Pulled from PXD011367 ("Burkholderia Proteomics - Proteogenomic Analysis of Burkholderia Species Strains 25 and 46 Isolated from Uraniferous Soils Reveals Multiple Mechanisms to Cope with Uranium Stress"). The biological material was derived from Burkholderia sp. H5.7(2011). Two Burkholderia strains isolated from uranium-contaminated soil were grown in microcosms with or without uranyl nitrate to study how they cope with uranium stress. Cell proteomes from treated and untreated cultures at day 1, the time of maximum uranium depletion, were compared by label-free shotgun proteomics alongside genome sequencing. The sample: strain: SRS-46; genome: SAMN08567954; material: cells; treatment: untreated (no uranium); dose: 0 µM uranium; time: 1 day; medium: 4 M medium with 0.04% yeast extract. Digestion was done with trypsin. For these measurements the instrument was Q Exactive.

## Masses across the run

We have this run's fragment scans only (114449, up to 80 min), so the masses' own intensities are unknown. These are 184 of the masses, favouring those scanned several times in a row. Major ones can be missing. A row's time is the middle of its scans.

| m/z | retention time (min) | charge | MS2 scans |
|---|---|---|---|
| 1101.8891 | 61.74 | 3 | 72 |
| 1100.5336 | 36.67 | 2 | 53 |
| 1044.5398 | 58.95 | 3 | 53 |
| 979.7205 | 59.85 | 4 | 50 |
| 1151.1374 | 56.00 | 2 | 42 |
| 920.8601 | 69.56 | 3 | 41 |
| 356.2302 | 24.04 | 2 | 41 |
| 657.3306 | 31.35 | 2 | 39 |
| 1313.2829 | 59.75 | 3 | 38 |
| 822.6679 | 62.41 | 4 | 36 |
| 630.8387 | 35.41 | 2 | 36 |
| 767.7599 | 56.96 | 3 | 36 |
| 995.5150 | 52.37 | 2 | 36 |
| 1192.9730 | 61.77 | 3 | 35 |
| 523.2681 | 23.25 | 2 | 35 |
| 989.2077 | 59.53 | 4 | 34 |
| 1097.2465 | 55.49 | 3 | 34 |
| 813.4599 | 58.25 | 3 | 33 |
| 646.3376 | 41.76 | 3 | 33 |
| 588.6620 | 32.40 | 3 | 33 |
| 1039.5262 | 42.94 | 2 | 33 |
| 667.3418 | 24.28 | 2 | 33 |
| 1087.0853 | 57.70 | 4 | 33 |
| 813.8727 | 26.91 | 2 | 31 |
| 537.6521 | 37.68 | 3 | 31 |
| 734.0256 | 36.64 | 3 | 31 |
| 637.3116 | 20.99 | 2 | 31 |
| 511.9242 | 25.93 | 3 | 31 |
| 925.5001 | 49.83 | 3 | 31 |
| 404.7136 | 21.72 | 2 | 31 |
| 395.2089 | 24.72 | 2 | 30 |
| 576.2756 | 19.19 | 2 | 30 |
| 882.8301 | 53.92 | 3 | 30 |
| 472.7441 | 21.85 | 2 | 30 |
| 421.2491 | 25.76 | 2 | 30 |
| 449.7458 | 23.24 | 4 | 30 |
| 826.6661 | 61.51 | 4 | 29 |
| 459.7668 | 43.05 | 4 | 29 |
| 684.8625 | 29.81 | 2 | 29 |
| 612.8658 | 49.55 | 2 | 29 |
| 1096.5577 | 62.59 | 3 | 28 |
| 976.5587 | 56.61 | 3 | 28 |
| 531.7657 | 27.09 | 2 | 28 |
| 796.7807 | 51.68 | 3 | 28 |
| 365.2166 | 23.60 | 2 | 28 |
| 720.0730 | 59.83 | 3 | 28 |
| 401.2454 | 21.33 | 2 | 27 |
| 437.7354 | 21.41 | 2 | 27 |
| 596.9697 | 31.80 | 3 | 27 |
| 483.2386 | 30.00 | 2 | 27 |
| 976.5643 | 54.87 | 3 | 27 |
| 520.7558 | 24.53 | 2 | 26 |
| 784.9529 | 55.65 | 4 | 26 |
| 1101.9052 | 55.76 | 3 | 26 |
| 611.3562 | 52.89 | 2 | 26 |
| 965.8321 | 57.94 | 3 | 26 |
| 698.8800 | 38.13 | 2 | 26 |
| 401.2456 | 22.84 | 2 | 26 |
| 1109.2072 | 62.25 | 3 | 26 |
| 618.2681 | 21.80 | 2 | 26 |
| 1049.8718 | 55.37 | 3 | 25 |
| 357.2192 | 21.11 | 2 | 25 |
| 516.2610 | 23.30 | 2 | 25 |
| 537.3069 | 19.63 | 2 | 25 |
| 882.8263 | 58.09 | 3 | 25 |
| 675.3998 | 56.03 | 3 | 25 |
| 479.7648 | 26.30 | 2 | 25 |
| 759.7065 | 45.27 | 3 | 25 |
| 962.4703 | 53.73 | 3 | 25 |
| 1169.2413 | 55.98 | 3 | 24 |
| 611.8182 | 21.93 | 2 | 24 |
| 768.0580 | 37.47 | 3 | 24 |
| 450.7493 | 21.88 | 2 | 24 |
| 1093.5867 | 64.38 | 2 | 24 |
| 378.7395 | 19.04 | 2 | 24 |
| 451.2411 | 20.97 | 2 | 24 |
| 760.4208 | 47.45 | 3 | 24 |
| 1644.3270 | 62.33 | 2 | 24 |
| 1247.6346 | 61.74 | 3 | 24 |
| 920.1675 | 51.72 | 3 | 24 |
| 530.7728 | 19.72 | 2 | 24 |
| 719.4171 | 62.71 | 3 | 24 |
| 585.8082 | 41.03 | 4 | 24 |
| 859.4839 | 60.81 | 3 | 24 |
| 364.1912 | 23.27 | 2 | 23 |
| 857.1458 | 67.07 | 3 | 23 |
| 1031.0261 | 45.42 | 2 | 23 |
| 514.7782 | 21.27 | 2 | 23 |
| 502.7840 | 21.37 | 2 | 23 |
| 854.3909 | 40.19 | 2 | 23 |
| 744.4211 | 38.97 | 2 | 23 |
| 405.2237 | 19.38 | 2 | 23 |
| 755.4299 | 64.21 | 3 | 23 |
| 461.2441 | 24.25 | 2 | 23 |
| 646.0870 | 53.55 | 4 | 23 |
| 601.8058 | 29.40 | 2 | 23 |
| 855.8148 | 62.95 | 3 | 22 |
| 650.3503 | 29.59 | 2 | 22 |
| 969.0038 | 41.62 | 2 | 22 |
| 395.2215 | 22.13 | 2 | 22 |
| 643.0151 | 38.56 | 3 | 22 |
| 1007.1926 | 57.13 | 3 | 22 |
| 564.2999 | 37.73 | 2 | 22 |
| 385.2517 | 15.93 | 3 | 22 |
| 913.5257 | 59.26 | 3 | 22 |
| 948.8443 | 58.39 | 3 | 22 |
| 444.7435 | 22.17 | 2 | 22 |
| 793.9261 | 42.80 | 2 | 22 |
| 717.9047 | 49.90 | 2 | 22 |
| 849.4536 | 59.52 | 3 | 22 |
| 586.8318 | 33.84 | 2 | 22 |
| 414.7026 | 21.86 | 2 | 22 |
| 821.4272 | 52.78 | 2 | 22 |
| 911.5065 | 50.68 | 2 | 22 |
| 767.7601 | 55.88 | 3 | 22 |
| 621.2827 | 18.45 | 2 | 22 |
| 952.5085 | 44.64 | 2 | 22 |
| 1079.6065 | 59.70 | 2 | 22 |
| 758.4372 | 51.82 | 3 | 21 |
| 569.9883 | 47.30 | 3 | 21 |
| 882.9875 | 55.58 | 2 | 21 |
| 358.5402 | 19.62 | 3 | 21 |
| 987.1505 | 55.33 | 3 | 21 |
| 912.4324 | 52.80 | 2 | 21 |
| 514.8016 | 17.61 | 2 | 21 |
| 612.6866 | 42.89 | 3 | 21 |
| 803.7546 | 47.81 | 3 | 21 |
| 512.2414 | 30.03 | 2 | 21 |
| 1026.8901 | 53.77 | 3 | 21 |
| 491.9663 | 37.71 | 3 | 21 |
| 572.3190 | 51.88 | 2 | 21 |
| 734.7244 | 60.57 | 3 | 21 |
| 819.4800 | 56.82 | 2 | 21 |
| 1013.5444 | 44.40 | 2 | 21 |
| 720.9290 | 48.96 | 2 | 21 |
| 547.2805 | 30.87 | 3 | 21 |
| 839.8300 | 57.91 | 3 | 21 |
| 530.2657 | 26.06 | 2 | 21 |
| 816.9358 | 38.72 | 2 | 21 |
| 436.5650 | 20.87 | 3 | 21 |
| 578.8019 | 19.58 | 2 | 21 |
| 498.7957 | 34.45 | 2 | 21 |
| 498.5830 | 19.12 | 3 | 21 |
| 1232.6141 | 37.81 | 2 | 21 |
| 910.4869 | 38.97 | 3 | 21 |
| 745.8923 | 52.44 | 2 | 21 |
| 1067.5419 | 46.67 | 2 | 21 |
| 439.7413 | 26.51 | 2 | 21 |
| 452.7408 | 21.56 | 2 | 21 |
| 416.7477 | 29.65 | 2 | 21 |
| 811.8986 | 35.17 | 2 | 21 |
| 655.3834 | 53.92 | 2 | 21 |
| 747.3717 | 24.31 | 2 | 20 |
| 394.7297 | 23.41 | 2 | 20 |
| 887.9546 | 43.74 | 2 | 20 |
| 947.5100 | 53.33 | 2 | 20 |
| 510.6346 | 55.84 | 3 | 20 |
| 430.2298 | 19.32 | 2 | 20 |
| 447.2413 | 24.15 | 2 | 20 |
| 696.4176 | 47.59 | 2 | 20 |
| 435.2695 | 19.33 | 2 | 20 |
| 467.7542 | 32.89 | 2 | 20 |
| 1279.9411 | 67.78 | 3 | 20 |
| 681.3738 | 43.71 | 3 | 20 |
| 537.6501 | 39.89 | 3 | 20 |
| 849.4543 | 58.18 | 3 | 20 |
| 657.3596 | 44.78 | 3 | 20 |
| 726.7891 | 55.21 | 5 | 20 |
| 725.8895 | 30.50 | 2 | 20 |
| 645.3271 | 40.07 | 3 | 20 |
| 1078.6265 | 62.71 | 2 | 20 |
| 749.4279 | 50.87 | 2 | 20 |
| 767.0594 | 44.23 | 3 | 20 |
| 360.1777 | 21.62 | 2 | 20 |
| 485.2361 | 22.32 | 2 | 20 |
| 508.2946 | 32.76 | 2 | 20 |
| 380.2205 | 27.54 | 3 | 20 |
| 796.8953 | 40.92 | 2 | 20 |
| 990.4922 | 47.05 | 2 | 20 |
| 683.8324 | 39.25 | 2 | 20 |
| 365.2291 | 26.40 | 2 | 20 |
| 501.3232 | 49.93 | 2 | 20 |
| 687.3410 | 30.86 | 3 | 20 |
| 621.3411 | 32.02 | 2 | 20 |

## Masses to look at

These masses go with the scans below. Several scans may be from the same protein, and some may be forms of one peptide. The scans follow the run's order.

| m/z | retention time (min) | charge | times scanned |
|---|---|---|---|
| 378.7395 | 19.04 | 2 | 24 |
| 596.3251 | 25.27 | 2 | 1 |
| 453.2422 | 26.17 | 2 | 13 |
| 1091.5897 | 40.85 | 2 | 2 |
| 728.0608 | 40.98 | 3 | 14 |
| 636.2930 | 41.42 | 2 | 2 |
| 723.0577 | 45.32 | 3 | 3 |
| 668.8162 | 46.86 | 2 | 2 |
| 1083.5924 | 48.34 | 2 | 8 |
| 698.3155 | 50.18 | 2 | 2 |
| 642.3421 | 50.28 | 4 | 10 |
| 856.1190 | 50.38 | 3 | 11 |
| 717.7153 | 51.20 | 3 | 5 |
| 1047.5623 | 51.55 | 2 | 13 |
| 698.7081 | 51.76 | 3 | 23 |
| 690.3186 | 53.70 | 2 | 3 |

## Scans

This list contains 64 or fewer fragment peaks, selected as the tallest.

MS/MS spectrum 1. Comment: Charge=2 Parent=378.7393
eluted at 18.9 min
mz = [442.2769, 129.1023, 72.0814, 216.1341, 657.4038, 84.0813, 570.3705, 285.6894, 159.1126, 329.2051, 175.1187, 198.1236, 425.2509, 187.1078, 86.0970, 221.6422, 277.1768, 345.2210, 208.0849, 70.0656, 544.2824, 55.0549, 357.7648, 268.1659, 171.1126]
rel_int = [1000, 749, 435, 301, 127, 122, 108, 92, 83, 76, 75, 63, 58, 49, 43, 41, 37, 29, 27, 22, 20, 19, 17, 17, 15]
Peptide candidates:
- VSKPGLR	high
Ion assignments: {"y1 +R": 175.1187, "y3 +GL": 345.2210, "y4 +P": 442.2769, "y4(2+)": 221.6422, "y5 +K": 570.3705, "y5(2+)": 285.6894, "y6 +S": 657.4038, "y6(2+)": 329.2051, "b2 +VS": 187.1078, "y4-NH3": 425.2509, "y5-NH3(2+)": 277.1768, "a2": 159.1126, "int(GL)": 171.1126, "int(SK-H2O)": 198.1236, "int(SK)": 216.1341, "int(PGL)": 268.1659, "P immonium": 70.0656, "V immonium": 72.0814, "K-NH3 immonium": 84.0813, "L/I immonium": 86.0970}

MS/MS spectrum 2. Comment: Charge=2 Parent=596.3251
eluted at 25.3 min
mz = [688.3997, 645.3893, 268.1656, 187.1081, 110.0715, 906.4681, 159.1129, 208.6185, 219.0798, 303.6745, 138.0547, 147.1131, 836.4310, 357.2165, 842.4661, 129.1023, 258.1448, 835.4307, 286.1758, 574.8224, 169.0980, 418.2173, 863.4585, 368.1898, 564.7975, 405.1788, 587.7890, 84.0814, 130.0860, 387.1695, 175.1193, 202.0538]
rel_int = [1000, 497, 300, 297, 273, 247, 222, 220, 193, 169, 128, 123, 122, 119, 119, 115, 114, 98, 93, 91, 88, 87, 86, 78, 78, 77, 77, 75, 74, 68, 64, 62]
Peptide candidates:
- VSVAM[Oxidation]PSSK[Carbamyl]VK	fairly high
Ion assignments: {"y1 +K": 147.1131, "y6": 688.3997, "y7 +M[Oxidation]": 835.4307, "y7(2+)": 418.2173, "y8 +A": 906.4681, "b2 +VS": 187.1081, "b3 +V": 286.1758, "b4 +A": 357.2165, "y1-H2O": 129.1023, "y1-NH3": 130.0860, "b2-H2O": 169.0980, "b3-H2O": 268.1656, "a2": 159.1129, "int(AM[Oxidation])": 219.0798, "int(SVA)": 258.1448, "int(SVAM[Oxidation])": 405.1788, "K-NH3 immonium": 84.0814}

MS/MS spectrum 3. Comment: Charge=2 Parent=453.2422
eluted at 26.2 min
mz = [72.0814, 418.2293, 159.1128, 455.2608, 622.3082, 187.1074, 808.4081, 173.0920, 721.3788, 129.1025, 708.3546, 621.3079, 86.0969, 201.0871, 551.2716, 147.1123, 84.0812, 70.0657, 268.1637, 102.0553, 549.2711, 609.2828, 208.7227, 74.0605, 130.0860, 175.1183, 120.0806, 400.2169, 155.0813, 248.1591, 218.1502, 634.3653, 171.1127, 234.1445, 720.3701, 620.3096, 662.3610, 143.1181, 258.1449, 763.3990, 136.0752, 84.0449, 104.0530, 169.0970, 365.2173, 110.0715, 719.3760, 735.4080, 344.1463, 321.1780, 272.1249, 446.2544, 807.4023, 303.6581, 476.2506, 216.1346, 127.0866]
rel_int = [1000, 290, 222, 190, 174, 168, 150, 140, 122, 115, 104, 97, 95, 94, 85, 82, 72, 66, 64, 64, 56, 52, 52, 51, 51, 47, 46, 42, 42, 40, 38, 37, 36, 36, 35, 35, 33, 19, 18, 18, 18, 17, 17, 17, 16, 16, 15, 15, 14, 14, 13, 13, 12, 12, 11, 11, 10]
Relative to scan 2, this peptide measures about 286.17 Da lighter. Recurring here: that scan's b2 and y1. Moved by the same mass: scan 2's y7 to 549.2711 (y5 here), y8 to 620.3096 (y6 here).
Peptide candidates:
- VSVAMPSSK	high
Ion assignments: {"y1 +K": 147.1123, "y2 +S": 234.1445, "y3 +S": 321.1780, "y4 +P": 418.2293, "y5 +M": 549.2711, "y6 +A": 620.3096, "y7 +V": 719.3760, "b2 +VS": 187.1074, "y1-H2O": 129.1025, "y1-NH3": 130.0860, "y2-H2O": 216.1346, "y4-H2O": 400.2169, "b2-H2O": 169.0970, "b3-H2O": 268.1637, "a2": 159.1128, "int(VA-CO)": 143.1181, "int(VA)": 171.1127, "int(SVA)": 258.1449, "int(PSS)": 272.1249, "P immonium": 70.0657, "V immonium": 72.0814, "K-NH3 immonium": 84.0812, "M immonium": 104.0530}

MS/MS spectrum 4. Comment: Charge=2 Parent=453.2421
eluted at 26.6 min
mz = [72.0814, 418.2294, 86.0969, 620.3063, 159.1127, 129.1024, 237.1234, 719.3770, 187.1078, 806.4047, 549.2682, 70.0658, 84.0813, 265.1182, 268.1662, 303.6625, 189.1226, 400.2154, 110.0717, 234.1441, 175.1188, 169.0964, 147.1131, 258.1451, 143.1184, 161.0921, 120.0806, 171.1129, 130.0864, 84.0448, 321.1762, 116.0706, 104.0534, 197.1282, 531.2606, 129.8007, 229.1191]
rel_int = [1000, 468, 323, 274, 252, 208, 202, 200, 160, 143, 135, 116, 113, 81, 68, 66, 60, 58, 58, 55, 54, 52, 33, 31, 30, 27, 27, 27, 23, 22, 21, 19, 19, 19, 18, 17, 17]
The same precursor as scan 3 and at about the same time. Recurring here: that scan's b2, y1, y2, y3, y4, y5, y6 and y7.
Peptide candidates:
- VSVAMPSSK	high
Ion assignments: {"y1 +K": 147.1131, "y2 +S": 234.1441, "y3 +S": 321.1762, "y4 +P": 418.2294, "y5 +M": 549.2682, "y6 +A": 620.3063, "y7 +V": 719.3770, "y8 +S": 806.4047, "b2 +VS": 187.1078, "y1-H2O": 129.1024, "y1-NH3": 130.0864, "y4-H2O": 400.2154, "y5-H2O": 531.2606, "b2-H2O": 169.0964, "b3-H2O": 268.1662, "a2": 159.1127, "int(VA-CO)": 143.1184, "int(VA)": 171.1129, "int(SVA)": 258.1451, "P immonium": 70.0658, "V immonium": 72.0814, "K-NH3 immonium": 84.0813, "M immonium": 104.0534}

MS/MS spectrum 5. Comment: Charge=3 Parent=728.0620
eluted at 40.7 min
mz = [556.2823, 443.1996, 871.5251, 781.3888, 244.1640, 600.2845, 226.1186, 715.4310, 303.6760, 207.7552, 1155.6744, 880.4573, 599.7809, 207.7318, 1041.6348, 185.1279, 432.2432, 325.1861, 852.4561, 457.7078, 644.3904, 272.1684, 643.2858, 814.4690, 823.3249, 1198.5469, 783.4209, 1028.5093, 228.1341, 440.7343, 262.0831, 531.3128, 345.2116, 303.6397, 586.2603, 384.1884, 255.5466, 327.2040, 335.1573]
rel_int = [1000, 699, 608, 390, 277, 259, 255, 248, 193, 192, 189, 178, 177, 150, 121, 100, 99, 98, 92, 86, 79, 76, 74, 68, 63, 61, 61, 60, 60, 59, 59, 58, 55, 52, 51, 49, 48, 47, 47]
Peptide candidates:
- GRNDIPQVM[Oxidation]NGLGVAIVSTPK	high
Ion assignments: {"y2 +PK": 244.1640, "y3 +T": 345.2116, "y4 +S": 432.2432, "y5 +V": 531.3128, "y6 +I": 644.3904, "y7 +A": 715.4310, "y9 +GV": 871.5251, "y11 +GL": 1041.6348, "y12 +N": 1155.6744, "b4": 443.1996, "b5 +I": 556.2823, "b7 +PQ": 781.3888, "b8 +V": 880.4573, "b8(2+)": 440.7343, "b11 +M[Oxidation]NG": 1198.5469, "b11(2+)": 599.7809, "y3-H2O": 327.2040, "int(AI)": 185.1279, "int(PQ)": 226.1186, "int(QV)": 228.1341, "int(M[Oxidation]N)": 262.0831, "int(PQV)": 325.1861, "int(PQVM[Oxidation]N)": 586.2603, "int(PQVM[Oxidation]NG)": 643.2858, "b11(2+) isotope": 600.2845}

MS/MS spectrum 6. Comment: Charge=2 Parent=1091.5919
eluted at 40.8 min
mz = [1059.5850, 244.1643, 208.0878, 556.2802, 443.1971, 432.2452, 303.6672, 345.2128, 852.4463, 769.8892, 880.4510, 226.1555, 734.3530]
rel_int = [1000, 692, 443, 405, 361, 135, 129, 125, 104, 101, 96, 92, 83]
Same neutral mass as scan 5, at another charge and at about the same time. The peaks in common include scan 5's b4, b5, b8, y2, y3 and y4.
Peptide candidates:
- GRNDIPQVM[Oxidation]NGLGVAIVSTPK	fairly high
Ion assignments: {"y2 +PK": 244.1643, "y3 +T": 345.2128, "y4 +S": 432.2452, "b4": 443.1971, "b5 +I": 556.2802, "b8 +PQV": 880.4510, "b15(2+)": 769.8892, "y2-H2O": 226.1555, "parent-CH4SO(2+)": 1059.5850}

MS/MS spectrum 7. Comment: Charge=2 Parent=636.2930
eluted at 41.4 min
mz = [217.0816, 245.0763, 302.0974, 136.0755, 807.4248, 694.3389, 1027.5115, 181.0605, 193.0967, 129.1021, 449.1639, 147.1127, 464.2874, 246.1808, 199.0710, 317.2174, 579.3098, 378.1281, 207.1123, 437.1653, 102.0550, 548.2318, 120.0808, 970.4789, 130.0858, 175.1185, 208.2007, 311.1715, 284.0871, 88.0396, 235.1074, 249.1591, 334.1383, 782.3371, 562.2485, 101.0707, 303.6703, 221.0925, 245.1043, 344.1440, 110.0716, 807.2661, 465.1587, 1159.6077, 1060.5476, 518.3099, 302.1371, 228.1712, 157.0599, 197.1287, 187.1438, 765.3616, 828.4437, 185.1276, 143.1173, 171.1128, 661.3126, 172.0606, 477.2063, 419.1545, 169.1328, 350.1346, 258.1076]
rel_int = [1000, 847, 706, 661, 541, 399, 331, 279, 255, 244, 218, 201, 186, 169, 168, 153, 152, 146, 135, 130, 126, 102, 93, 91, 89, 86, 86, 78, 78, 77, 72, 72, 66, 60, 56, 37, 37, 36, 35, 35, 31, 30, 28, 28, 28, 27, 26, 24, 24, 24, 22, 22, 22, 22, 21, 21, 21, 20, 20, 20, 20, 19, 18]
Peptide candidates:
- DEGYIDDFAVK	high
Ion assignments: {"y1 +K": 147.1127, "y2 +V": 246.1808, "y3 +A": 317.2174, "y4 +F": 464.2874, "y5 +D": 579.3098, "y6 +D": 694.3389, "y7 +I": 807.4248, "y8 +Y": 970.4789, "y9 +G": 1027.5115, "b2 +DE": 245.0763, "b3 +G": 302.0974, "b4 +Y": 465.1587, "y1-H2O": 129.1021, "y1-NH3": 130.0858, "y2-H2O": 228.1712, "b3-H2O": 284.0871, "a1": 88.0396, "a2": 217.0816, "a4": 437.1653, "int(AV-CO)": 143.1173, "int(AV)": 171.1128, "int(GY-CO)": 193.0967, "int(GY)": 221.0925, "int(DFA)": 334.1383, "int(IDD)": 344.1440, "int(EGY)": 350.1346, "int(DDF)": 378.1281, "int(DDFA)": 449.1639, "E immonium": 102.0550, "F immonium": 120.0808, "Y immonium": 136.0755}

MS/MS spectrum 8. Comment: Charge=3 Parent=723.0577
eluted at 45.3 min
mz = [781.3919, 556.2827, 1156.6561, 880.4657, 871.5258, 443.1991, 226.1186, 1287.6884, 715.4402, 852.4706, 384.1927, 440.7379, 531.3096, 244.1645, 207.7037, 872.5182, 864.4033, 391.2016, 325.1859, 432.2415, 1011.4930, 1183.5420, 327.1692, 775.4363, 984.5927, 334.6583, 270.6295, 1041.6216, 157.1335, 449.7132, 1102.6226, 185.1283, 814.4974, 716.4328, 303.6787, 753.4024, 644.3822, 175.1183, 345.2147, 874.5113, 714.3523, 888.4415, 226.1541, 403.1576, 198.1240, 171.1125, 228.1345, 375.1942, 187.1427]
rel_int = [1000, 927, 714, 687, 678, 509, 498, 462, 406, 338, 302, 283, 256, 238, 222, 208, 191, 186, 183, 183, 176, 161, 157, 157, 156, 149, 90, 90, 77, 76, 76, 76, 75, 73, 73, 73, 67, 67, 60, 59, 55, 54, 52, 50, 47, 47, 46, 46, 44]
Compared with scan 5, the neutral mass is about 15.01 Da lighter. Shared peaks include that scan's b8(2+), y2, y3, y4, y5, y7, y9 and y11. Shifted by that mass: that scan's b11 to 1183.5420.
Peptide candidates:
- GRNDIPQVMN[Deamidated]GLGVAIVSTPK	high
Ion assignments: {"y2 +PK": 244.1645, "y3 +T": 345.2147, "y4 +S": 432.2415, "y5 +V": 531.3096, "y7 +AI": 715.4402, "y8 +V": 814.4974, "y9 +G": 871.5258, "y10 +L": 984.5927, "y11 +G": 1041.6216, "y12 +N[Deamidated]": 1156.6561, "y13 +M": 1287.6884, "b4": 443.1991, "b5 +I": 556.2827, "b6(2+) +P": 327.1692, "b7 +Q": 781.3919, "b7(2+)": 391.2016, "b8 +V": 880.4657, "b8(2+)": 440.7379, "b9 +M": 1011.4930, "b11 +N[Deamidated]G": 1183.5420, "y2-H2O": 226.1541, "a7": 753.4024, "a8": 852.4706, "int(AI-CO)": 157.1335, "int(GL)": 171.1125, "int(AI)": 185.1283, "int(PQ-CO)": 198.1240, "int(PQ)": 226.1186, "int(QV)": 228.1345, "int(PQV)": 325.1859}

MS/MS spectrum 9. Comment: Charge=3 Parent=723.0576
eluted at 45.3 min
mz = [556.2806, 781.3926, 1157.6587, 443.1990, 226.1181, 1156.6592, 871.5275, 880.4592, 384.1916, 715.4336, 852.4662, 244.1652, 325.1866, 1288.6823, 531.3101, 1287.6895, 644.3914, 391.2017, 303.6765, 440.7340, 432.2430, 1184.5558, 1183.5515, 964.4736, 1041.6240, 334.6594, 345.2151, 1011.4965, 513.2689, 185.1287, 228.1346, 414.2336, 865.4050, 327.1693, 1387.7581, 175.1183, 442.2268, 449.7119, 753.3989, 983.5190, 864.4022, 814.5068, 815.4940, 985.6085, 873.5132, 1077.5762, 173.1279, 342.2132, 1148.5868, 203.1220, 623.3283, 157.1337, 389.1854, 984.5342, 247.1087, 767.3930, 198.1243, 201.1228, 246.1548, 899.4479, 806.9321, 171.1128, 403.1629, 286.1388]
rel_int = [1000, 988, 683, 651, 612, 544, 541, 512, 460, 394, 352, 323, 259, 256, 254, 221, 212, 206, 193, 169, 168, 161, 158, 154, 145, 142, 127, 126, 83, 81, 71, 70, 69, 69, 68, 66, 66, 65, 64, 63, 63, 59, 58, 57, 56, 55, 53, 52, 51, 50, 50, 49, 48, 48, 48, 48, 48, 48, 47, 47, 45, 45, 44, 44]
The same precursor as scan 8 and at about the same time. Recurring here: that scan's y4, y5, y7, y8, y9, y11, y12 and y13.
Peptide candidates:
- GRNDIPQVMN[Deamidated]GLGVAIVSTPK	high
Ion assignments: {"y2 +PK": 244.1652, "y3 +T": 345.2151, "y4 +S": 432.2430, "y5 +V": 531.3101, "y6 +I": 644.3914, "y7 +A": 715.4336, "y8 +V": 814.5068, "y9 +G": 871.5275, "y11 +GL": 1041.6240, "y12 +N[Deamidated]": 1156.6592, "y13 +M": 1287.6895, "b4": 443.1990, "b5 +I": 556.2806, "b6(2+) +P": 327.1693, "b7 +Q": 781.3926, "b7(2+)": 391.2017, "b8 +V": 880.4592, "b8(2+)": 440.7340, "b9 +M": 1011.4965, "b11 +N[Deamidated]G": 1183.5515, "y4-H2O": 414.2336, "a7": 753.3989, "a8": 852.4662, "int(AI-CO)": 157.1337, "int(GL)": 171.1128, "int(AI)": 185.1287, "int(PQ-CO)": 198.1243, "int(PQ)": 226.1181, "int(QV)": 228.1346, "int(N[Deamidated]GL)": 286.1388, "int(PQV)": 325.1866, "int(VMN[Deamidated]G)": 403.1629, "y12 isotope": 1157.6587, "b11 isotope": 1184.5558, "y13 isotope": 1288.6823}

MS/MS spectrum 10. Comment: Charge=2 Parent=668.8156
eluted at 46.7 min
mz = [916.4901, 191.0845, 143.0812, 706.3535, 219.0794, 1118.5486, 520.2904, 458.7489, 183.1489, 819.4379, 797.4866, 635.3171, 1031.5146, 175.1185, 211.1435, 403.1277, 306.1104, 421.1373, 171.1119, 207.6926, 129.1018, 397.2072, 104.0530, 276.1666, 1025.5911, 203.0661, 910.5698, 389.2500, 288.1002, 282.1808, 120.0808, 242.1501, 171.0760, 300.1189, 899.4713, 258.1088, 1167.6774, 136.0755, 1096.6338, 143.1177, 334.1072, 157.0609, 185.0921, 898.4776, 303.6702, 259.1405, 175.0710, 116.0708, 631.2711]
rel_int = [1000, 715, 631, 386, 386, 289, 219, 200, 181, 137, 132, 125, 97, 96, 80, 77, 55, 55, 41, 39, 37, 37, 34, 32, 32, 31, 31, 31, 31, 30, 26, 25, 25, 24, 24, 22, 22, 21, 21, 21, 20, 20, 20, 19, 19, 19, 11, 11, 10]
Peptide candidates:
- SMSDPIADMLTR	high
Ion assignments: {"y1 +R": 175.1185, "y2 +T": 276.1666, "y3 +L": 389.2500, "y4 +M": 520.2904, "y5 +D": 635.3171, "y6 +A": 706.3535, "y7 +I": 819.4379, "y8 +P": 916.4901, "y8(2+)": 458.7489, "y9 +D": 1031.5146, "y10 +S": 1118.5486, "b2 +SM": 219.0794, "b3 +S": 306.1104, "b4 +D": 421.1373, "b6 +PI": 631.2711, "y2-NH3": 259.1405, "y8-H2O": 898.4776, "y8-NH3": 899.4713, "b3-H2O": 288.1002, "b4-H2O": 403.1277, "a2": 191.0845, "int(SD-CO)": 175.0710, "int(PI-CO)": 183.1489, "int(SD)": 203.0661, "int(PI)": 211.1435, "int(PIA)": 282.1808, "int(SDP)": 300.1189, "int(MSD)": 334.1072, "int(DPIA)": 397.2072, "M immonium": 104.0530}
Probable second peptide in the scan: VAAADLPEGLLLR, charge 2, m/z 669.39; its peaks: b2 171.1119, b3 242.1501, y7 797.4866, y8 910.5698, y9 1025.5911, y10 1096.6338, y11 1167.6774

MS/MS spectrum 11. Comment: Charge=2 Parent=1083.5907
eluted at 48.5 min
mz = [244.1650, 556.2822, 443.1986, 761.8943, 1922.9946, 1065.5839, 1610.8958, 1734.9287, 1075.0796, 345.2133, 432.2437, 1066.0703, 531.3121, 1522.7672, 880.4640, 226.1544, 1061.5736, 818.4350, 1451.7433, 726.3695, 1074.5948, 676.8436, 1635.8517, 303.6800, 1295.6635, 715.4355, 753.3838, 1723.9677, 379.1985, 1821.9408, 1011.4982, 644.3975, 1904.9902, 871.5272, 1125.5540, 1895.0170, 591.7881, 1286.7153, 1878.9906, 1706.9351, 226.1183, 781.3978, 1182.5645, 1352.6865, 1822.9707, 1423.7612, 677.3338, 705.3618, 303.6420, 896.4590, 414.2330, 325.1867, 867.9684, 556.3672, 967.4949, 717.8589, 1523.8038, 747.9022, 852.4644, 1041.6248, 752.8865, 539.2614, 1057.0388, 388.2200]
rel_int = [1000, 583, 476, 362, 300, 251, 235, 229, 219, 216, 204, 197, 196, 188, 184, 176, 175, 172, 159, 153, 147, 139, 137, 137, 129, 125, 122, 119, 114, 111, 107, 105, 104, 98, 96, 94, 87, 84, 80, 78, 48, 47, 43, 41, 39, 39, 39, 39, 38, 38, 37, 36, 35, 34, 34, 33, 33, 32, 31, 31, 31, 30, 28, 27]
Relative to scan 9, the neutral mass is about 0.98 Da lighter. The peaks in common include that scan's y2, y3, y4, y5, y6, y7, y9 and y11. Moved by the same mass: scan 9's b11 to 1182.5645, y13 to 1286.7153.
Peptide candidates:
- GRNDIPQVMNGLGVAIVSTPK	high
Ion assignments: {"y2 +PK": 244.1650, "y3 +T": 345.2133, "y4 +S": 432.2437, "y5 +V": 531.3121, "y6 +I": 644.3975, "y7 +A": 715.4355, "y9 +GV": 871.5272, "y11 +GL": 1041.6248, "y13 +MN": 1286.7153, "y16 +PQV": 1610.8958, "y17 +I": 1723.9677, "b4": 443.1986, "b5 +I": 556.2822, "b7 +PQ": 781.3978, "b8 +V": 880.4640, "b9 +M": 1011.4982, "b10 +N": 1125.5540, "b11 +G": 1182.5645, "b11(2+)": 591.7881, "b12 +L": 1295.6635, "b13 +G": 1352.6865, "b13(2+)": 676.8436, "b14 +V": 1451.7433, "b14(2+)": 726.3695, "b15 +A": 1522.7672, "b15(2+)": 761.8943, "b16 +I": 1635.8517, "b16(2+)": 818.4350, "b17 +V": 1734.9287, "b17(2+)": 867.9684, "b18 +S": 1821.9408, "b19 +T": 1922.9946, "y2-H2O": 226.1544, "y4-H2O": 414.2330, "y17-NH3": 1706.9351, "b5-NH3": 539.2614, "b14-NH3(2+)": 717.8589, "b15-H2O(2+)": 752.8865, "b15-NH3(2+)": 753.3838, "b19-H2O": 1904.9902, "a8": 852.4644, "a19": 1895.0170, "parent-H2O(2+)": 1074.5948, "parent-NH3(2+)": 1075.0796, "int(PQ)": 226.1183, "int(PQV)": 325.1867}

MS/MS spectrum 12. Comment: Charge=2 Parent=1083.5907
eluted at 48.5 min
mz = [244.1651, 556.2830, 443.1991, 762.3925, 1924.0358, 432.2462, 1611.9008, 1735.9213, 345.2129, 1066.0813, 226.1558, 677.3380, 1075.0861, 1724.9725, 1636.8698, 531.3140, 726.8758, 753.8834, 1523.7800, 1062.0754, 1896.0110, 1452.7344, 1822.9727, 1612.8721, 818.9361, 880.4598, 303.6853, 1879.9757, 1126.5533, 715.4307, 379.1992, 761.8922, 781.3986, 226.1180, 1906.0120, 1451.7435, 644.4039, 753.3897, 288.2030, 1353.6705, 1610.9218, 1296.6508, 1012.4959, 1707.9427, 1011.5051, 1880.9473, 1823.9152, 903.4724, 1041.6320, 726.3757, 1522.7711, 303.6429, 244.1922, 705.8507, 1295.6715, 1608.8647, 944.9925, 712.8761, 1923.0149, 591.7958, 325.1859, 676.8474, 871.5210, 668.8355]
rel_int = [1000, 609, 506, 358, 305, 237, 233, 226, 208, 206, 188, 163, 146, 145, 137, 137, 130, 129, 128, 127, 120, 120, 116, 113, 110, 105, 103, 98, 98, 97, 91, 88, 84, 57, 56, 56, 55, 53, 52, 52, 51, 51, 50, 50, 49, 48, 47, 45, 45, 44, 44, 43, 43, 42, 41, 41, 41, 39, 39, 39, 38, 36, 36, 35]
The same precursor as scan 11 and at about the same time. The peaks in common include that scan's y3, y4, y5, y6, y7, y9, y11 and y16.
Peptide candidates:
- GRNDIPQVMNGLGVAIVSTPK	high
Ion assignments: {"y2 +PK": 244.1651, "y3 +T": 345.2129, "y4 +S": 432.2462, "y5 +V": 531.3140, "y6 +I": 644.4039, "y7 +A": 715.4307, "y9 +GV": 871.5210, "y11 +GL": 1041.6320, "y16": 1610.9218, "b4": 443.1991, "b5 +I": 556.2830, "b7 +PQ": 781.3986, "b8 +V": 880.4598, "b9 +M": 1011.5051, "b11(2+) +NG": 591.7958, "b12 +L": 1295.6715, "b13(2+) +G": 676.8474, "b14 +V": 1451.7435, "b14(2+)": 726.3757, "b15 +A": 1522.7711, "b15(2+)": 761.8922, "b19": 1923.0149, "y2-H2O": 226.1558, "b15-NH3(2+)": 753.3897, "b19-NH3": 1906.0120, "parent-NH3(2+)": 1075.0861, "int(PQ)": 226.1180, "int(PQV)": 325.1859}

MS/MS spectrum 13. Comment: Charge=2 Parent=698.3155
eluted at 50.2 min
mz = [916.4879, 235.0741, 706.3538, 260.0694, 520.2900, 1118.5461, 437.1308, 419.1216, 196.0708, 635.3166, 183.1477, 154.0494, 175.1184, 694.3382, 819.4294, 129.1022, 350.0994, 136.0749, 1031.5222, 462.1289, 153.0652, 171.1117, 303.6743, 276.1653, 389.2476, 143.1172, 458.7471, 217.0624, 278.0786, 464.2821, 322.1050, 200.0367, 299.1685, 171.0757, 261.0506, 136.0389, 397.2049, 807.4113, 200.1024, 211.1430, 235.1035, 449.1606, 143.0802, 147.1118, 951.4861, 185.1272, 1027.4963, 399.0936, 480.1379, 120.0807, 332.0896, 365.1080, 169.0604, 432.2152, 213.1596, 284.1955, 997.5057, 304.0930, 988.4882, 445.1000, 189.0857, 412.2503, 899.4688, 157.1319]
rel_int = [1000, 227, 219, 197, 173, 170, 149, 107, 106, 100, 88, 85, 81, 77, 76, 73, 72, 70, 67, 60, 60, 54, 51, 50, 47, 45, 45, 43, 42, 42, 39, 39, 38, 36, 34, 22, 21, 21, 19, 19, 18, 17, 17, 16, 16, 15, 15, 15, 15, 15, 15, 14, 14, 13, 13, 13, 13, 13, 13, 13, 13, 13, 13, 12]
Against scan 10, this peptide measures about 59.00 Da heavier. Shared peaks include that scan's y4, y5, y6, y7, y8, y8(2+), y9 and y10. Shifted by that mass: scan 10's b2 to 278.0786, b3 to 365.1080, b4 to 480.1379.
Peptide candidates:
- [Carbamyl]-SM[Oxidation]SDPIADMLTR	fairly high
Ion assignments: {"y1 +R": 175.1184, "y2 +T": 276.1653, "y3 +L": 389.2476, "y4 +M": 520.2900, "y5 +D": 635.3166, "y6 +A": 706.3538, "y7 +I": 819.4294, "y8 +P": 916.4879, "y8(2+)": 458.7471, "y9 +D": 1031.5222, "y10 +S": 1118.5461, "b2 +[Carbamyl]-SM[Oxidation]": 278.0786, "b3 +S": 365.1080, "b4 +D": 480.1379, "y8-NH3": 899.4688, "b2-H2O": 260.0694, "b4-H2O": 462.1289, "int(IA-CO)": 157.1319, "int(PI-CO)": 183.1477, "int(IA)": 185.1272, "int(PI)": 211.1430, "int(M[Oxidation]S-H2O)": 217.0624, "int(M[Oxidation]S)": 235.0741, "int(M[Oxidation]SD-H2O)": 332.0896, "int(M[Oxidation]SD)": 350.0994, "int(DPIA)": 397.2049}

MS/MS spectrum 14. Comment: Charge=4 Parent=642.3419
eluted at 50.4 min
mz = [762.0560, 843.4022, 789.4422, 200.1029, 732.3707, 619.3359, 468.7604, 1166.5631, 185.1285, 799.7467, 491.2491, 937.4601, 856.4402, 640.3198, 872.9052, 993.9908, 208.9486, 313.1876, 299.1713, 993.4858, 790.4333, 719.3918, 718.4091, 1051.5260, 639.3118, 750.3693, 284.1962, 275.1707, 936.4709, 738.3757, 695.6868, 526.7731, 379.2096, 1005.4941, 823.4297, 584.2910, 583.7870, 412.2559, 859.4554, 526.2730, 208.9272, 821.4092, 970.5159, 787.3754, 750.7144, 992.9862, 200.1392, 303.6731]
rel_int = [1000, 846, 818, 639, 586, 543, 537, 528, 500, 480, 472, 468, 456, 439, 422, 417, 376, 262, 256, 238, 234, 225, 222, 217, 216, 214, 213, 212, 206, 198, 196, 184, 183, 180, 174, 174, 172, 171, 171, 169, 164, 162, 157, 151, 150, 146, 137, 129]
Peptide candidates:
- VAIAQVLKDEGYIDDFAVKSEGAK	high
Ion assignments: {"y3 +GAK": 275.1707, "y5 +SE": 491.2491, "y6 +K": 619.3359, "y7 +V": 718.4091, "y8 +A": 789.4422, "y9(2+) +F": 468.7604, "y10 +D": 1051.5260, "y10(2+)": 526.2730, "y11 +D": 1166.5631, "y11(2+)": 583.7870, "y12(2+) +I": 640.3198, "y14(2+) +GY": 750.3693, "y18(2+)": 992.9862, "b3 +VAI": 284.1962, "y2-H2O": 200.1392, "int(AQV)": 299.1713, "int(IAQ)": 313.1876, "int(IAQV)": 412.2559, "y10(2+) isotope": 526.7731, "y11(2+) isotope": 584.2910, "y18(2+) isotope": 993.4858, "y18(2+) 2nd isotope": 993.9908}

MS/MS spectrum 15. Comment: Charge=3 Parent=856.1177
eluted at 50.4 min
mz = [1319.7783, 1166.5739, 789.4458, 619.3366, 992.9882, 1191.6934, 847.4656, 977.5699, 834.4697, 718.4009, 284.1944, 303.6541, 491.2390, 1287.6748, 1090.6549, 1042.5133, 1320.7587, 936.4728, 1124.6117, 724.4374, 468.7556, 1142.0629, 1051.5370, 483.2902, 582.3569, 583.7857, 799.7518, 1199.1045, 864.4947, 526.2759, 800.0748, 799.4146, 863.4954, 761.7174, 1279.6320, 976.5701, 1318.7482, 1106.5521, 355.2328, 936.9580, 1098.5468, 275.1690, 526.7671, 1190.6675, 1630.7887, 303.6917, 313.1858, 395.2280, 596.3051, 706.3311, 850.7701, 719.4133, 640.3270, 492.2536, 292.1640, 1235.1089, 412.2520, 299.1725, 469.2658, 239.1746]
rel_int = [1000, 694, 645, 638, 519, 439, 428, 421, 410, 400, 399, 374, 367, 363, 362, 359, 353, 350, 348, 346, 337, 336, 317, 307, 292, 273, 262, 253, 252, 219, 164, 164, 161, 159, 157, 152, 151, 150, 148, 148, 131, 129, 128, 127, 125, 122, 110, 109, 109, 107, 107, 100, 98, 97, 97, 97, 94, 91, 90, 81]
Same neutral mass as scan 14, at another charge and at about the same time. Recurring here: scan 14's y8, y9(2+), y10, y10(2+), y11, y11(2+), y12(2+) and y18(2+).
Peptide candidates:
- VAIAQVLKDEGYIDDFAVKSEGAK	high
Ion assignments: {"y3 +GAK": 275.1690, "y5 +SE": 491.2390, "y6 +K": 619.3366, "y7 +V": 718.4009, "y8 +A": 789.4458, "y8(2+)": 395.2280, "y9(2+) +F": 468.7556, "y10 +D": 1051.5370, "y10(2+)": 526.2759, "y11 +D": 1166.5739, "y11(2+)": 583.7857, "y12 +I": 1279.6320, "y12(2+)": 640.3270, "y17(2+)": 936.4728, "y18(2+) +L": 992.9882, "y19(2+) +V": 1042.5133, "y20(2+) +Q": 1106.5521, "y21(2+) +A": 1142.0629, "y21(3+)": 761.7174, "y22(3+) +I": 799.4146, "b3 +VAI": 284.1944, "b4 +A": 355.2328, "b5 +Q": 483.2902, "b6 +V": 582.3569, "b11": 1124.6117, "b12 +Y": 1287.6748, "b15 +IDD": 1630.7887, "int(IAQ)": 313.1858, "int(IAQV)": 412.2520, "y22(3+) isotope": 799.7518}

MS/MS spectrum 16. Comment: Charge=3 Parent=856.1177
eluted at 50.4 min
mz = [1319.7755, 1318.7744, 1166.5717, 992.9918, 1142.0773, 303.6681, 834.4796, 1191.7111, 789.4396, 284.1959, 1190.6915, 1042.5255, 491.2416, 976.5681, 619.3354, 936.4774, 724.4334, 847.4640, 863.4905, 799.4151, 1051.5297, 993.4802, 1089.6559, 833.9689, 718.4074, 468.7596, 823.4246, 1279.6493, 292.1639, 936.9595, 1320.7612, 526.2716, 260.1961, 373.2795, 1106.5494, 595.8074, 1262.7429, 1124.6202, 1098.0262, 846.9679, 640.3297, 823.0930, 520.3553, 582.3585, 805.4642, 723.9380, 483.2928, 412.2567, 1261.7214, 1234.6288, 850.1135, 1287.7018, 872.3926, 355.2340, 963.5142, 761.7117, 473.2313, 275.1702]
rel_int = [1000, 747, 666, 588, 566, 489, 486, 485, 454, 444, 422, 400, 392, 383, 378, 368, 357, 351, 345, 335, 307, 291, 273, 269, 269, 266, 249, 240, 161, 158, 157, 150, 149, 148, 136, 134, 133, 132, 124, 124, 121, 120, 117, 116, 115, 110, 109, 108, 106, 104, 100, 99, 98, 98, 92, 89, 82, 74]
The same precursor as scan 15 and at about the same time. Recurring here: that scan's y11, y12, y12(2+), y18(2+), y19(2+), y20(2+), y21(2+) and y22(3+).
Peptide candidates:
- VAIAQVLKDEGYIDDFAVKSEGAK	high
Ion assignments: {"y3 +GAK": 275.1702, "y5 +SE": 491.2416, "y6 +K": 619.3354, "y7 +V": 718.4074, "y8 +A": 789.4396, "y9(2+) +F": 468.7596, "y10 +D": 1051.5297, "y10(2+)": 526.2716, "y11 +D": 1166.5717, "y12 +I": 1279.6493, "y12(2+)": 640.3297, "y16(2+)": 872.3926, "y18(2+) +LK": 992.9918, "y19(2+) +V": 1042.5255, "y20(2+) +Q": 1106.5494, "y21(2+) +A": 1142.0773, "y22(3+) +I": 799.4151, "y23(3+) +A": 823.0930, "b3 +VAI": 284.1959, "b4 +A": 355.2340, "b5 +Q": 483.2928, "b6 +V": 582.3585, "b11": 1124.6202, "b12 +Y": 1287.7018, "y5-H2O": 473.2313, "y20-NH3(2+)": 1098.0262, "parent-H2O(3+)": 850.1135, "int(IAQV)": 412.2567, "y23(3+) isotope": 823.4246}

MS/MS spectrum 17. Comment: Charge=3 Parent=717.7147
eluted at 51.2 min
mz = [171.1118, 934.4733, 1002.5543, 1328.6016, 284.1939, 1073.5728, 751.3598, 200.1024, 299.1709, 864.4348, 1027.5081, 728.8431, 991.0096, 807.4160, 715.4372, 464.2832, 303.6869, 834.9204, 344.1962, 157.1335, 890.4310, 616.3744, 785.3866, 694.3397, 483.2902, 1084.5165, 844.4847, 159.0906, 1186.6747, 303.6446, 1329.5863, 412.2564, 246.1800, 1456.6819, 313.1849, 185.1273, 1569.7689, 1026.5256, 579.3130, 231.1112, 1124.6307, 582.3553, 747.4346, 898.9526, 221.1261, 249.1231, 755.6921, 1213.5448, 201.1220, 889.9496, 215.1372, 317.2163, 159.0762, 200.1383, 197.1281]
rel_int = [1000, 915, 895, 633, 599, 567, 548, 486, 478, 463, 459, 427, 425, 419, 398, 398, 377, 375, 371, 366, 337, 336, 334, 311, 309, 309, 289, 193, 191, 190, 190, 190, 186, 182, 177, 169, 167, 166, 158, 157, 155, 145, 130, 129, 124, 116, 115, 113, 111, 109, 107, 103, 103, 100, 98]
Against scan 15, this peptide measures about 415.21 Da lighter. The peaks in common include that scan's b3, b5, b6 and b11. Shifted by that mass, divided by the ion's charge: scan 15's y11 to 751.3598 (y6 here), y12 to 864.4348 (y7 here), y18(2+) to 785.3866 (y13(2+) here), y19(2+) to 834.9204 (y14(2+) here), y20(2+) to 898.9526 (y15(2+) here).
Peptide candidates:
- VAIAQVLKDEGYID[Carbamidomethyl]DFAVK	low
- VAIAQVLKDE[Carbamidomethyl]GYIDDFAVK	very low
- VAIAQVLKD[Carbamidomethyl]EGYIDDFAVK	very low
The doubt is over which residue is modified.
Ion assignments for the first candidate: {"y2 +VK": 246.1800, "y3 +A": 317.2163, "y4 +F": 464.2832, "y5 +D": 579.3130, "y6 +D[Carbamidomethyl]": 751.3598, "y7 +I": 864.4348, "y8 +Y": 1027.5081, "y9 +G": 1084.5165, "y10 +E": 1213.5448, "y11 +D": 1328.6016, "y12 +K": 1456.6819, "y12(2+)": 728.8431, "y13 +L": 1569.7689, "y13(2+)": 785.3866, "y14(2+) +V": 834.9204, "y15(2+) +Q": 898.9526, "y16(2+) +A": 934.4733, "y17(2+) +I": 991.0096, "y18(2+) +A": 1026.5256, "b2 +VA": 171.1118, "b3 +I": 284.1939, "b5 +AQ": 483.2902, "b6 +V": 582.3553, "b11": 1124.6307, "y15-H2O(2+)": 889.9496, "y15-NH3(2+)": 890.4310, "int(AI-CO)": 157.1335, "int(AI)": 185.1273, "int(AQ)": 200.1024, "int(AQV)": 299.1709, "int(IAQ)": 313.1849}

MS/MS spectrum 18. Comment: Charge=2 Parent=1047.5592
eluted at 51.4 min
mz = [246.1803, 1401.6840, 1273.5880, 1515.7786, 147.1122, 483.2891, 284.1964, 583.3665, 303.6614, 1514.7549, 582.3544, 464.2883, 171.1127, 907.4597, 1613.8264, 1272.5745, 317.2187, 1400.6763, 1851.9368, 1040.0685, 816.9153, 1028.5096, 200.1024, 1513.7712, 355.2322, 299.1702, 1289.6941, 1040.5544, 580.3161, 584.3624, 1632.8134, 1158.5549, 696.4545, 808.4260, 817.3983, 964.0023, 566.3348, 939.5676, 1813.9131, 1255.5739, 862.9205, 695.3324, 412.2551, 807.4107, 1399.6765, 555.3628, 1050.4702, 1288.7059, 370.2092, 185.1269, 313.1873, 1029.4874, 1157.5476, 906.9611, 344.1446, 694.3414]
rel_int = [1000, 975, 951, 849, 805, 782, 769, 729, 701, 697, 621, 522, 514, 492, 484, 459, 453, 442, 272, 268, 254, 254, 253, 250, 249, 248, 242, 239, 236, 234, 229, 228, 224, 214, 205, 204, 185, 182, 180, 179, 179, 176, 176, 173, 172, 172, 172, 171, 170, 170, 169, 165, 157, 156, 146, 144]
Relative to scan 15, this peptide measures about 472.23 Da lighter. The peaks in common include that scan's b3, b4, b5 and b6. Moved by the same mass: scan 15's y6 to 147.1122 (y1 here), y7 to 246.1803 (y2 here), y8 to 317.2187 (y3 here), y11 to 694.3414 (y6 here), y12 to 807.4107 (y7 here).
Peptide candidates:
- VAIAQVLKDEGYIDDFAVK	high
Ion assignments: {"y1 +K": 147.1122, "y2 +V": 246.1803, "y3 +A": 317.2187, "y4 +F": 464.2883, "y6 +DD": 694.3414, "y7 +I": 807.4107, "y12": 1399.6765, "b2 +VA": 171.1127, "b3 +I": 284.1964, "b4 +A": 355.2322, "b5 +Q": 483.2891, "b6 +V": 582.3544, "b14": 1515.7786, "b15-NH3": 1613.8264, "int(AQV)": 299.1702, "int(IAQ)": 313.1873, "int(IDD)": 344.1446, "int(IAQV)": 412.2551}

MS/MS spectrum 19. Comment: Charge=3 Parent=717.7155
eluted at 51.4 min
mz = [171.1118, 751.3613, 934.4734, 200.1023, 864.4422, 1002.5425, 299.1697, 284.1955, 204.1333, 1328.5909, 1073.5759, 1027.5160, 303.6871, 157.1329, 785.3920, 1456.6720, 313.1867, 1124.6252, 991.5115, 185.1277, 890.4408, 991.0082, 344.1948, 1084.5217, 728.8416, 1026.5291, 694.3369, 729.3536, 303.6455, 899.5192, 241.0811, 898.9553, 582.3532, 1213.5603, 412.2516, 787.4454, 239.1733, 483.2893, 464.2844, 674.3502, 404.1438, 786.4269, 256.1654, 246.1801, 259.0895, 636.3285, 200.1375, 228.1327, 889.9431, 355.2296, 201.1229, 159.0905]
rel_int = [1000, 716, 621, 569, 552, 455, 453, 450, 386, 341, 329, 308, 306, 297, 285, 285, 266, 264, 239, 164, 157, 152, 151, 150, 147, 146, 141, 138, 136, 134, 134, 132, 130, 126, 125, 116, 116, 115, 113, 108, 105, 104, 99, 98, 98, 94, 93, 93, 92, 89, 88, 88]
Relative to scan 18, this peptide measures about 57.02 Da heavier. The peaks in common include scan 18's b2, b3, b4, b5, b6, y2 and y4. Shifted by that mass: scan 18's y6 to 751.3613, y7 to 864.4422, y12 to 1456.6720.
Peptide candidates:
- VAIAQVLKDEGYIDD[Carbamidomethyl]FAVK	medium
- VAIAQVLKDEGYID[Carbamidomethyl]DFAVK	very low
The doubt is over which residue is modified.
Ion assignments for the first candidate: {"y2 +VK": 246.1801, "y4 +FA": 464.2844, "y5 +D[Carbamidomethyl]": 636.3285, "y6 +D": 751.3613, "y7 +I": 864.4422, "y8 +Y": 1027.5160, "y9 +G": 1084.5217, "y10 +E": 1213.5603, "y11 +D": 1328.5909, "y12 +K": 1456.6720, "y12(2+)": 728.8416, "y13(2+) +L": 785.3920, "y15(2+) +QV": 898.9553, "y16(2+) +A": 934.4734, "y17(2+) +I": 991.0082, "y18(2+) +A": 1026.5291, "b2 +VA": 171.1118, "b3 +I": 284.1955, "b4 +A": 355.2296, "b5 +Q": 483.2893, "b6 +V": 582.3532, "b11": 1124.6252, "y15-H2O(2+)": 889.9431, "y15-NH3(2+)": 890.4408, "int(AI-CO)": 157.1329, "int(AI)": 185.1277, "int(AQ)": 200.1023, "int(QV-CO)": 200.1375, "int(QV)": 228.1327, "int(AIA)": 256.1654, "int(AQV)": 299.1697, "int(IAQ)": 313.1867, "int(IAQV)": 412.2516, "y17(2+) isotope": 991.5115}

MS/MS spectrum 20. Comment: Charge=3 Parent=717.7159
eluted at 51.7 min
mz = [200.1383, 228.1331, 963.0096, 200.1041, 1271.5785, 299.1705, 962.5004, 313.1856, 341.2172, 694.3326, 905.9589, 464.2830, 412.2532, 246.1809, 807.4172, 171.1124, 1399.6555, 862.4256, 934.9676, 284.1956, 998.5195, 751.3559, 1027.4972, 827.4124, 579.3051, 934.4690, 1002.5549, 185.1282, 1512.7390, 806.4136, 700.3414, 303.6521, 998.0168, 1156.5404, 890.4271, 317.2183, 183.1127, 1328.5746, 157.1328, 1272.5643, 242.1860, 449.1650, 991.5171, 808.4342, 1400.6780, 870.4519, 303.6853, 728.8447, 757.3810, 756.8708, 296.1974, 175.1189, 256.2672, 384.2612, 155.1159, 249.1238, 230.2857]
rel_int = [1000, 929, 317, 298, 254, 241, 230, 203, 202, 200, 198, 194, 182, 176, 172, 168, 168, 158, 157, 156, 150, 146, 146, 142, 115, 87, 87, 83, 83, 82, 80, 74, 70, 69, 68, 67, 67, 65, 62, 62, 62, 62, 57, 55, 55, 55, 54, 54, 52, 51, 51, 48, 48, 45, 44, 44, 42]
Compared with scan 18, the neutral mass is about 57.02 Da heavier. Recurring here: scan 18's y2, y3, y4, y6, y7 and y12. Shifted by that mass: that scan's b2 to 228.1331, b3 to 341.2172, b4 to 412.2532.
Peptide candidates:
- [Carbamidomethyl]-VAIAQVLKDEGYIDDFAVK	fairly high
Ion assignments: {"y2 +VK": 246.1809, "y3 +A": 317.2183, "y4 +F": 464.2830, "y5 +D": 579.3051, "y6 +D": 694.3326, "y7 +I": 807.4172, "y9 +GY": 1027.4972, "y10 +E": 1156.5404, "y11 +D": 1271.5785, "y12 +K": 1399.6555, "y12(2+)": 700.3414, "y13 +L": 1512.7390, "y13(2+)": 756.8708, "y14(2+) +V": 806.4136, "y15(2+) +Q": 870.4519, "y16(2+) +A": 905.9589, "y17(2+) +I": 962.5004, "y18(2+) +A": 998.0168, "b2 +[Carbamidomethyl]-VA": 228.1331, "b3 +I": 341.2172, "b4 +A": 412.2532, "a2": 200.1383, "a4": 384.2612, "int(AI-CO)": 157.1328, "int(AV)": 171.1124, "int(AI)": 185.1282, "int(LK)": 242.1860, "int(AQV)": 299.1705, "int(IAQ)": 313.1856, "int(DDFA)": 449.1650, "y17(2+) isotope": 963.0096, "y18(2+) isotope": 998.5195}

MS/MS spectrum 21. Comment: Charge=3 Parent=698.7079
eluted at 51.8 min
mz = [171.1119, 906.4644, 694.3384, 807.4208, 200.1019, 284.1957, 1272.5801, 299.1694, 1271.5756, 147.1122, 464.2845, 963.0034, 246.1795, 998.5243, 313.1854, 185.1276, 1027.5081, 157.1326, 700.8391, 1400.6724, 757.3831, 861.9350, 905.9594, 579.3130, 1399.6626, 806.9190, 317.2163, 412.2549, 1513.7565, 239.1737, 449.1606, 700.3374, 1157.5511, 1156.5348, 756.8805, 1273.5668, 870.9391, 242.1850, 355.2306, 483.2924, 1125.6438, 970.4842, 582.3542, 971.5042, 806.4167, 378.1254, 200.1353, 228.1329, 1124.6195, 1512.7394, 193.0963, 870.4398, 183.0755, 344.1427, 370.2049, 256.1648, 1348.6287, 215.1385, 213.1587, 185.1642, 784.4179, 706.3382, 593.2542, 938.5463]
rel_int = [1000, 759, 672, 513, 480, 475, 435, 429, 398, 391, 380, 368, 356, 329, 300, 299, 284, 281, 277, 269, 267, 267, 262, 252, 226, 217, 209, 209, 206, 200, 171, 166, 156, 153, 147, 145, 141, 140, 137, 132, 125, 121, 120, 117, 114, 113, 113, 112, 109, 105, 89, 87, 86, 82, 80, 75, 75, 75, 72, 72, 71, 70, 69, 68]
Same neutral mass as scan 18, in a different charge state and at about the same time. Shared peaks include scan 18's b6, y1, y2, y3, y4, y6, y7 and y12.
Peptide candidates:
- VAIAQVLKDEGYIDDFAVK	high
Ion assignments: {"y1 +K": 147.1122, "y2 +V": 246.1795, "y3 +A": 317.2163, "y4 +F": 464.2845, "y5 +D": 579.3130, "y6 +D": 694.3384, "y7 +I": 807.4208, "y8 +Y": 970.4842, "y9 +G": 1027.5081, "y10 +E": 1156.5348, "y11 +D": 1271.5756, "y12 +K": 1399.6626, "y12(2+)": 700.3374, "y13 +L": 1512.7394, "y13(2+)": 756.8805, "y14(2+) +V": 806.4167, "y15(2+) +Q": 870.4398, "y16(2+) +A": 905.9594, "b2 +VA": 171.1119, "b3 +I": 284.1957, "b4 +A": 355.2306, "b5 +Q": 483.2924, "b6 +V": 582.3542, "b11": 1124.6195, "y15-NH3(2+)": 861.9350, "b15-H2O(2+)": 806.9190, "int(AI-CO)": 157.1326, "int(AI)": 185.1276, "int(VL-CO)": 185.1642, "int(AQ)": 200.1019, "int(VL)": 213.1587, "int(QV)": 228.1329, "int(LK)": 242.1850, "int(AIA)": 256.1648, "int(AQV)": 299.1694, "int(IAQ)": 313.1854, "int(IDD)": 344.1427, "int(DDF)": 378.1254, "int(IAQV)": 412.2549, "y12(2+) isotope": 700.8391, "y13(2+) isotope": 757.3831, "y15(2+) isotope": 870.9391, "y11 isotope": 1272.5801, "y12 isotope": 1400.6724}

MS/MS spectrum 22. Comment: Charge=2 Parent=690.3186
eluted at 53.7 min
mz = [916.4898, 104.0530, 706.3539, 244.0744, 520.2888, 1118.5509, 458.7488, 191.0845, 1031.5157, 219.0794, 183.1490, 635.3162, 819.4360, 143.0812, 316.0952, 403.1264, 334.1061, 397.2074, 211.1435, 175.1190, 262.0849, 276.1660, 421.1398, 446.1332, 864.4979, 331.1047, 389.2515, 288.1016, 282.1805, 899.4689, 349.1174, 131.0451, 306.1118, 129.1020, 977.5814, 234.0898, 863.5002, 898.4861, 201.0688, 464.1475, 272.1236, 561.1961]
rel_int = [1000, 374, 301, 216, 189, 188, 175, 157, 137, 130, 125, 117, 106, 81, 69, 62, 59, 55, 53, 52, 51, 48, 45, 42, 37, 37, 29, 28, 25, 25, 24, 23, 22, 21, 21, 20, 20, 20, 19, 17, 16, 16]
Against scan 13, the neutral mass is about 15.99 Da lighter. Recurring here: that scan's y4, y5, y6, y7, y8, y8(2+), y9 and y10. Shifted by that mass: that scan's b2 to 262.0849, b3 to 349.1174, b4 to 464.1475.
Peptide candidates:
- [Carbamyl]-SMSDPIADMLTR	fairly high
Ion assignments: {"y1 +R": 175.1190, "y2 +T": 276.1660, "y3 +L": 389.2515, "y4 +M": 520.2888, "y5 +D": 635.3162, "y6 +A": 706.3539, "y7 +I": 819.4360, "y8 +P": 916.4898, "y8(2+)": 458.7488, "y9 +D": 1031.5157, "y10 +S": 1118.5509, "b1 +[Carbamyl]-S": 131.0451, "b2 +M": 262.0849, "b3 +S": 349.1174, "b4 +D": 464.1475, "b5 +P": 561.1961, "y8-H2O": 898.4861, "y8-NH3": 899.4689, "b2-H2O": 244.0744, "b3-H2O": 331.1047, "b4-H2O": 446.1332, "a2": 234.0898, "int(PI-CO)": 183.1490, "int(MS-CO)": 191.0845, "int(MS-H2O)": 201.0688, "int(PI)": 211.1435, "int(MS)": 219.0794, "int(PIA)": 282.1805, "int(MSD-H2O)": 316.0952, "int(MSD)": 334.1061, "int(DPIA)": 397.2074, "M immonium": 104.0530}

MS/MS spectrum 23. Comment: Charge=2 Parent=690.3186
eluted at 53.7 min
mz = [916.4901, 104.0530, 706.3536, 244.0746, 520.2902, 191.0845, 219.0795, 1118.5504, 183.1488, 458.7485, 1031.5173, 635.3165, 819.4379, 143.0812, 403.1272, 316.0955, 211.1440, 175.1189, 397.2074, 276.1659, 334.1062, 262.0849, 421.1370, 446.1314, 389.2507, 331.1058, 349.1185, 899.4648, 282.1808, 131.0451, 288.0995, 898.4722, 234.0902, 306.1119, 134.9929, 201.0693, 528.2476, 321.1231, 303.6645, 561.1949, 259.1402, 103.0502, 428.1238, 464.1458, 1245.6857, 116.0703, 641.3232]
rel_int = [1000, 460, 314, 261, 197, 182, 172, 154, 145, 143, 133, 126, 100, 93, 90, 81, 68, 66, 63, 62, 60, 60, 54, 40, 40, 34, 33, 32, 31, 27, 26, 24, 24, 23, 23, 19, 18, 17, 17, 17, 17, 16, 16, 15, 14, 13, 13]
The same precursor as scan 22 and at about the same time. The peaks in common include scan 22's y4, y5, y6, y7, y8, y8(2+), y9 and y10.
Peptide candidates:
- [Carbamyl]-SMSDPIADMLTR	fairly high
Ion assignments: {"y1 +R": 175.1189, "y2 +T": 276.1659, "y3 +L": 389.2507, "y4 +M": 520.2902, "y5 +D": 635.3165, "y6 +A": 706.3536, "y7 +I": 819.4379, "y8 +P": 916.4901, "y8(2+)": 458.7485, "y9 +D": 1031.5173, "y10 +S": 1118.5504, "b1 +[Carbamyl]-S": 131.0451, "b2 +M": 262.0849, "b3 +S": 349.1185, "b4 +D": 464.1458, "b5 +P": 561.1949, "y2-NH3": 259.1402, "y8-H2O": 898.4722, "y8-NH3": 899.4648, "b2-H2O": 244.0746, "b3-H2O": 331.1058, "b4-H2O": 446.1314, "a1": 103.0502, "a2": 234.0902, "a3": 321.1231, "int(PI-CO)": 183.1488, "int(MS-CO)": 191.0845, "int(MS-H2O)": 201.0693, "int(PI)": 211.1440, "int(MS)": 219.0795, "int(PIA)": 282.1808, "int(MSD-H2O)": 316.0955, "int(MSD)": 334.1062, "int(DPIA)": 397.2074, "int(PIADM)": 528.2476, "M immonium": 104.0530}

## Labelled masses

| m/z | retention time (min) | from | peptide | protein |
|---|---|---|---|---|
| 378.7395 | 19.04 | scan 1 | VSKPGLR | rpsH |
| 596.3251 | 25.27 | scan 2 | VSVAM[Oxidation]PSSK[Carbamyl]VK | rpsH |
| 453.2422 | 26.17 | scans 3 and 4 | VSVAMPSSK | rpsH |
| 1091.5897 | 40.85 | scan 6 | GRNDIPQVM[Oxidation]NGLGVAIVSTPK | rpsH |
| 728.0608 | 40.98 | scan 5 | GRNDIPQVM[Oxidation]NGLGVAIVSTPK | rpsH |
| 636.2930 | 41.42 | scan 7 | DEGYIDDFAVK | rpsH |
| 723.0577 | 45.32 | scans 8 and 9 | GRNDIPQVMN[Deamidated]GLGVAIVSTPK | rpsH |
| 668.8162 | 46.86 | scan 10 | SMSDPIADMLTR | rpsH |
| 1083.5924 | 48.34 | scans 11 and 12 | GRNDIPQVMNGLGVAIVSTPK | rpsH |
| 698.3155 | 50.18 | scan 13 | [Carbamyl]-SM[Oxidation]SDPIADMLTR | rpsH |
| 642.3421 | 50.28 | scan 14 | VAIAQVLKDEGYIDDFAVKSEGAK | rpsH |
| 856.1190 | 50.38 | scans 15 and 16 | VAIAQVLKDEGYIDDFAVKSEGAK | rpsH |
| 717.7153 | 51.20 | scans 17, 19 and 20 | [Carbamidomethyl]-VAIAQVLKDEGYIDDFAVK | rpsH |
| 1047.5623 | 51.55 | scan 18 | VAIAQVLKDEGYIDDFAVK | rpsH |
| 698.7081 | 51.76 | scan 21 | VAIAQVLKDEGYIDDFAVK | rpsH |
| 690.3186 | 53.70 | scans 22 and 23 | [Carbamyl]-SMSDPIADMLTR | rpsH |

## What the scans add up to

- Scans 1, 2, 3, 4, 5, 6, 7, 8, 9, 10, 11, 12, 13, 14, 15, 16, 18, 19, 20, 21, 22 and 23: 8 peptides of Small ribosomal subunit protein uS8 (rpsH, A0A0J5WE48, Burkholderia cepacia). These scans cover residues 2-13, 23-57, 79-85 and 89-109 of its 131 residues. Scan 17 may belong here too.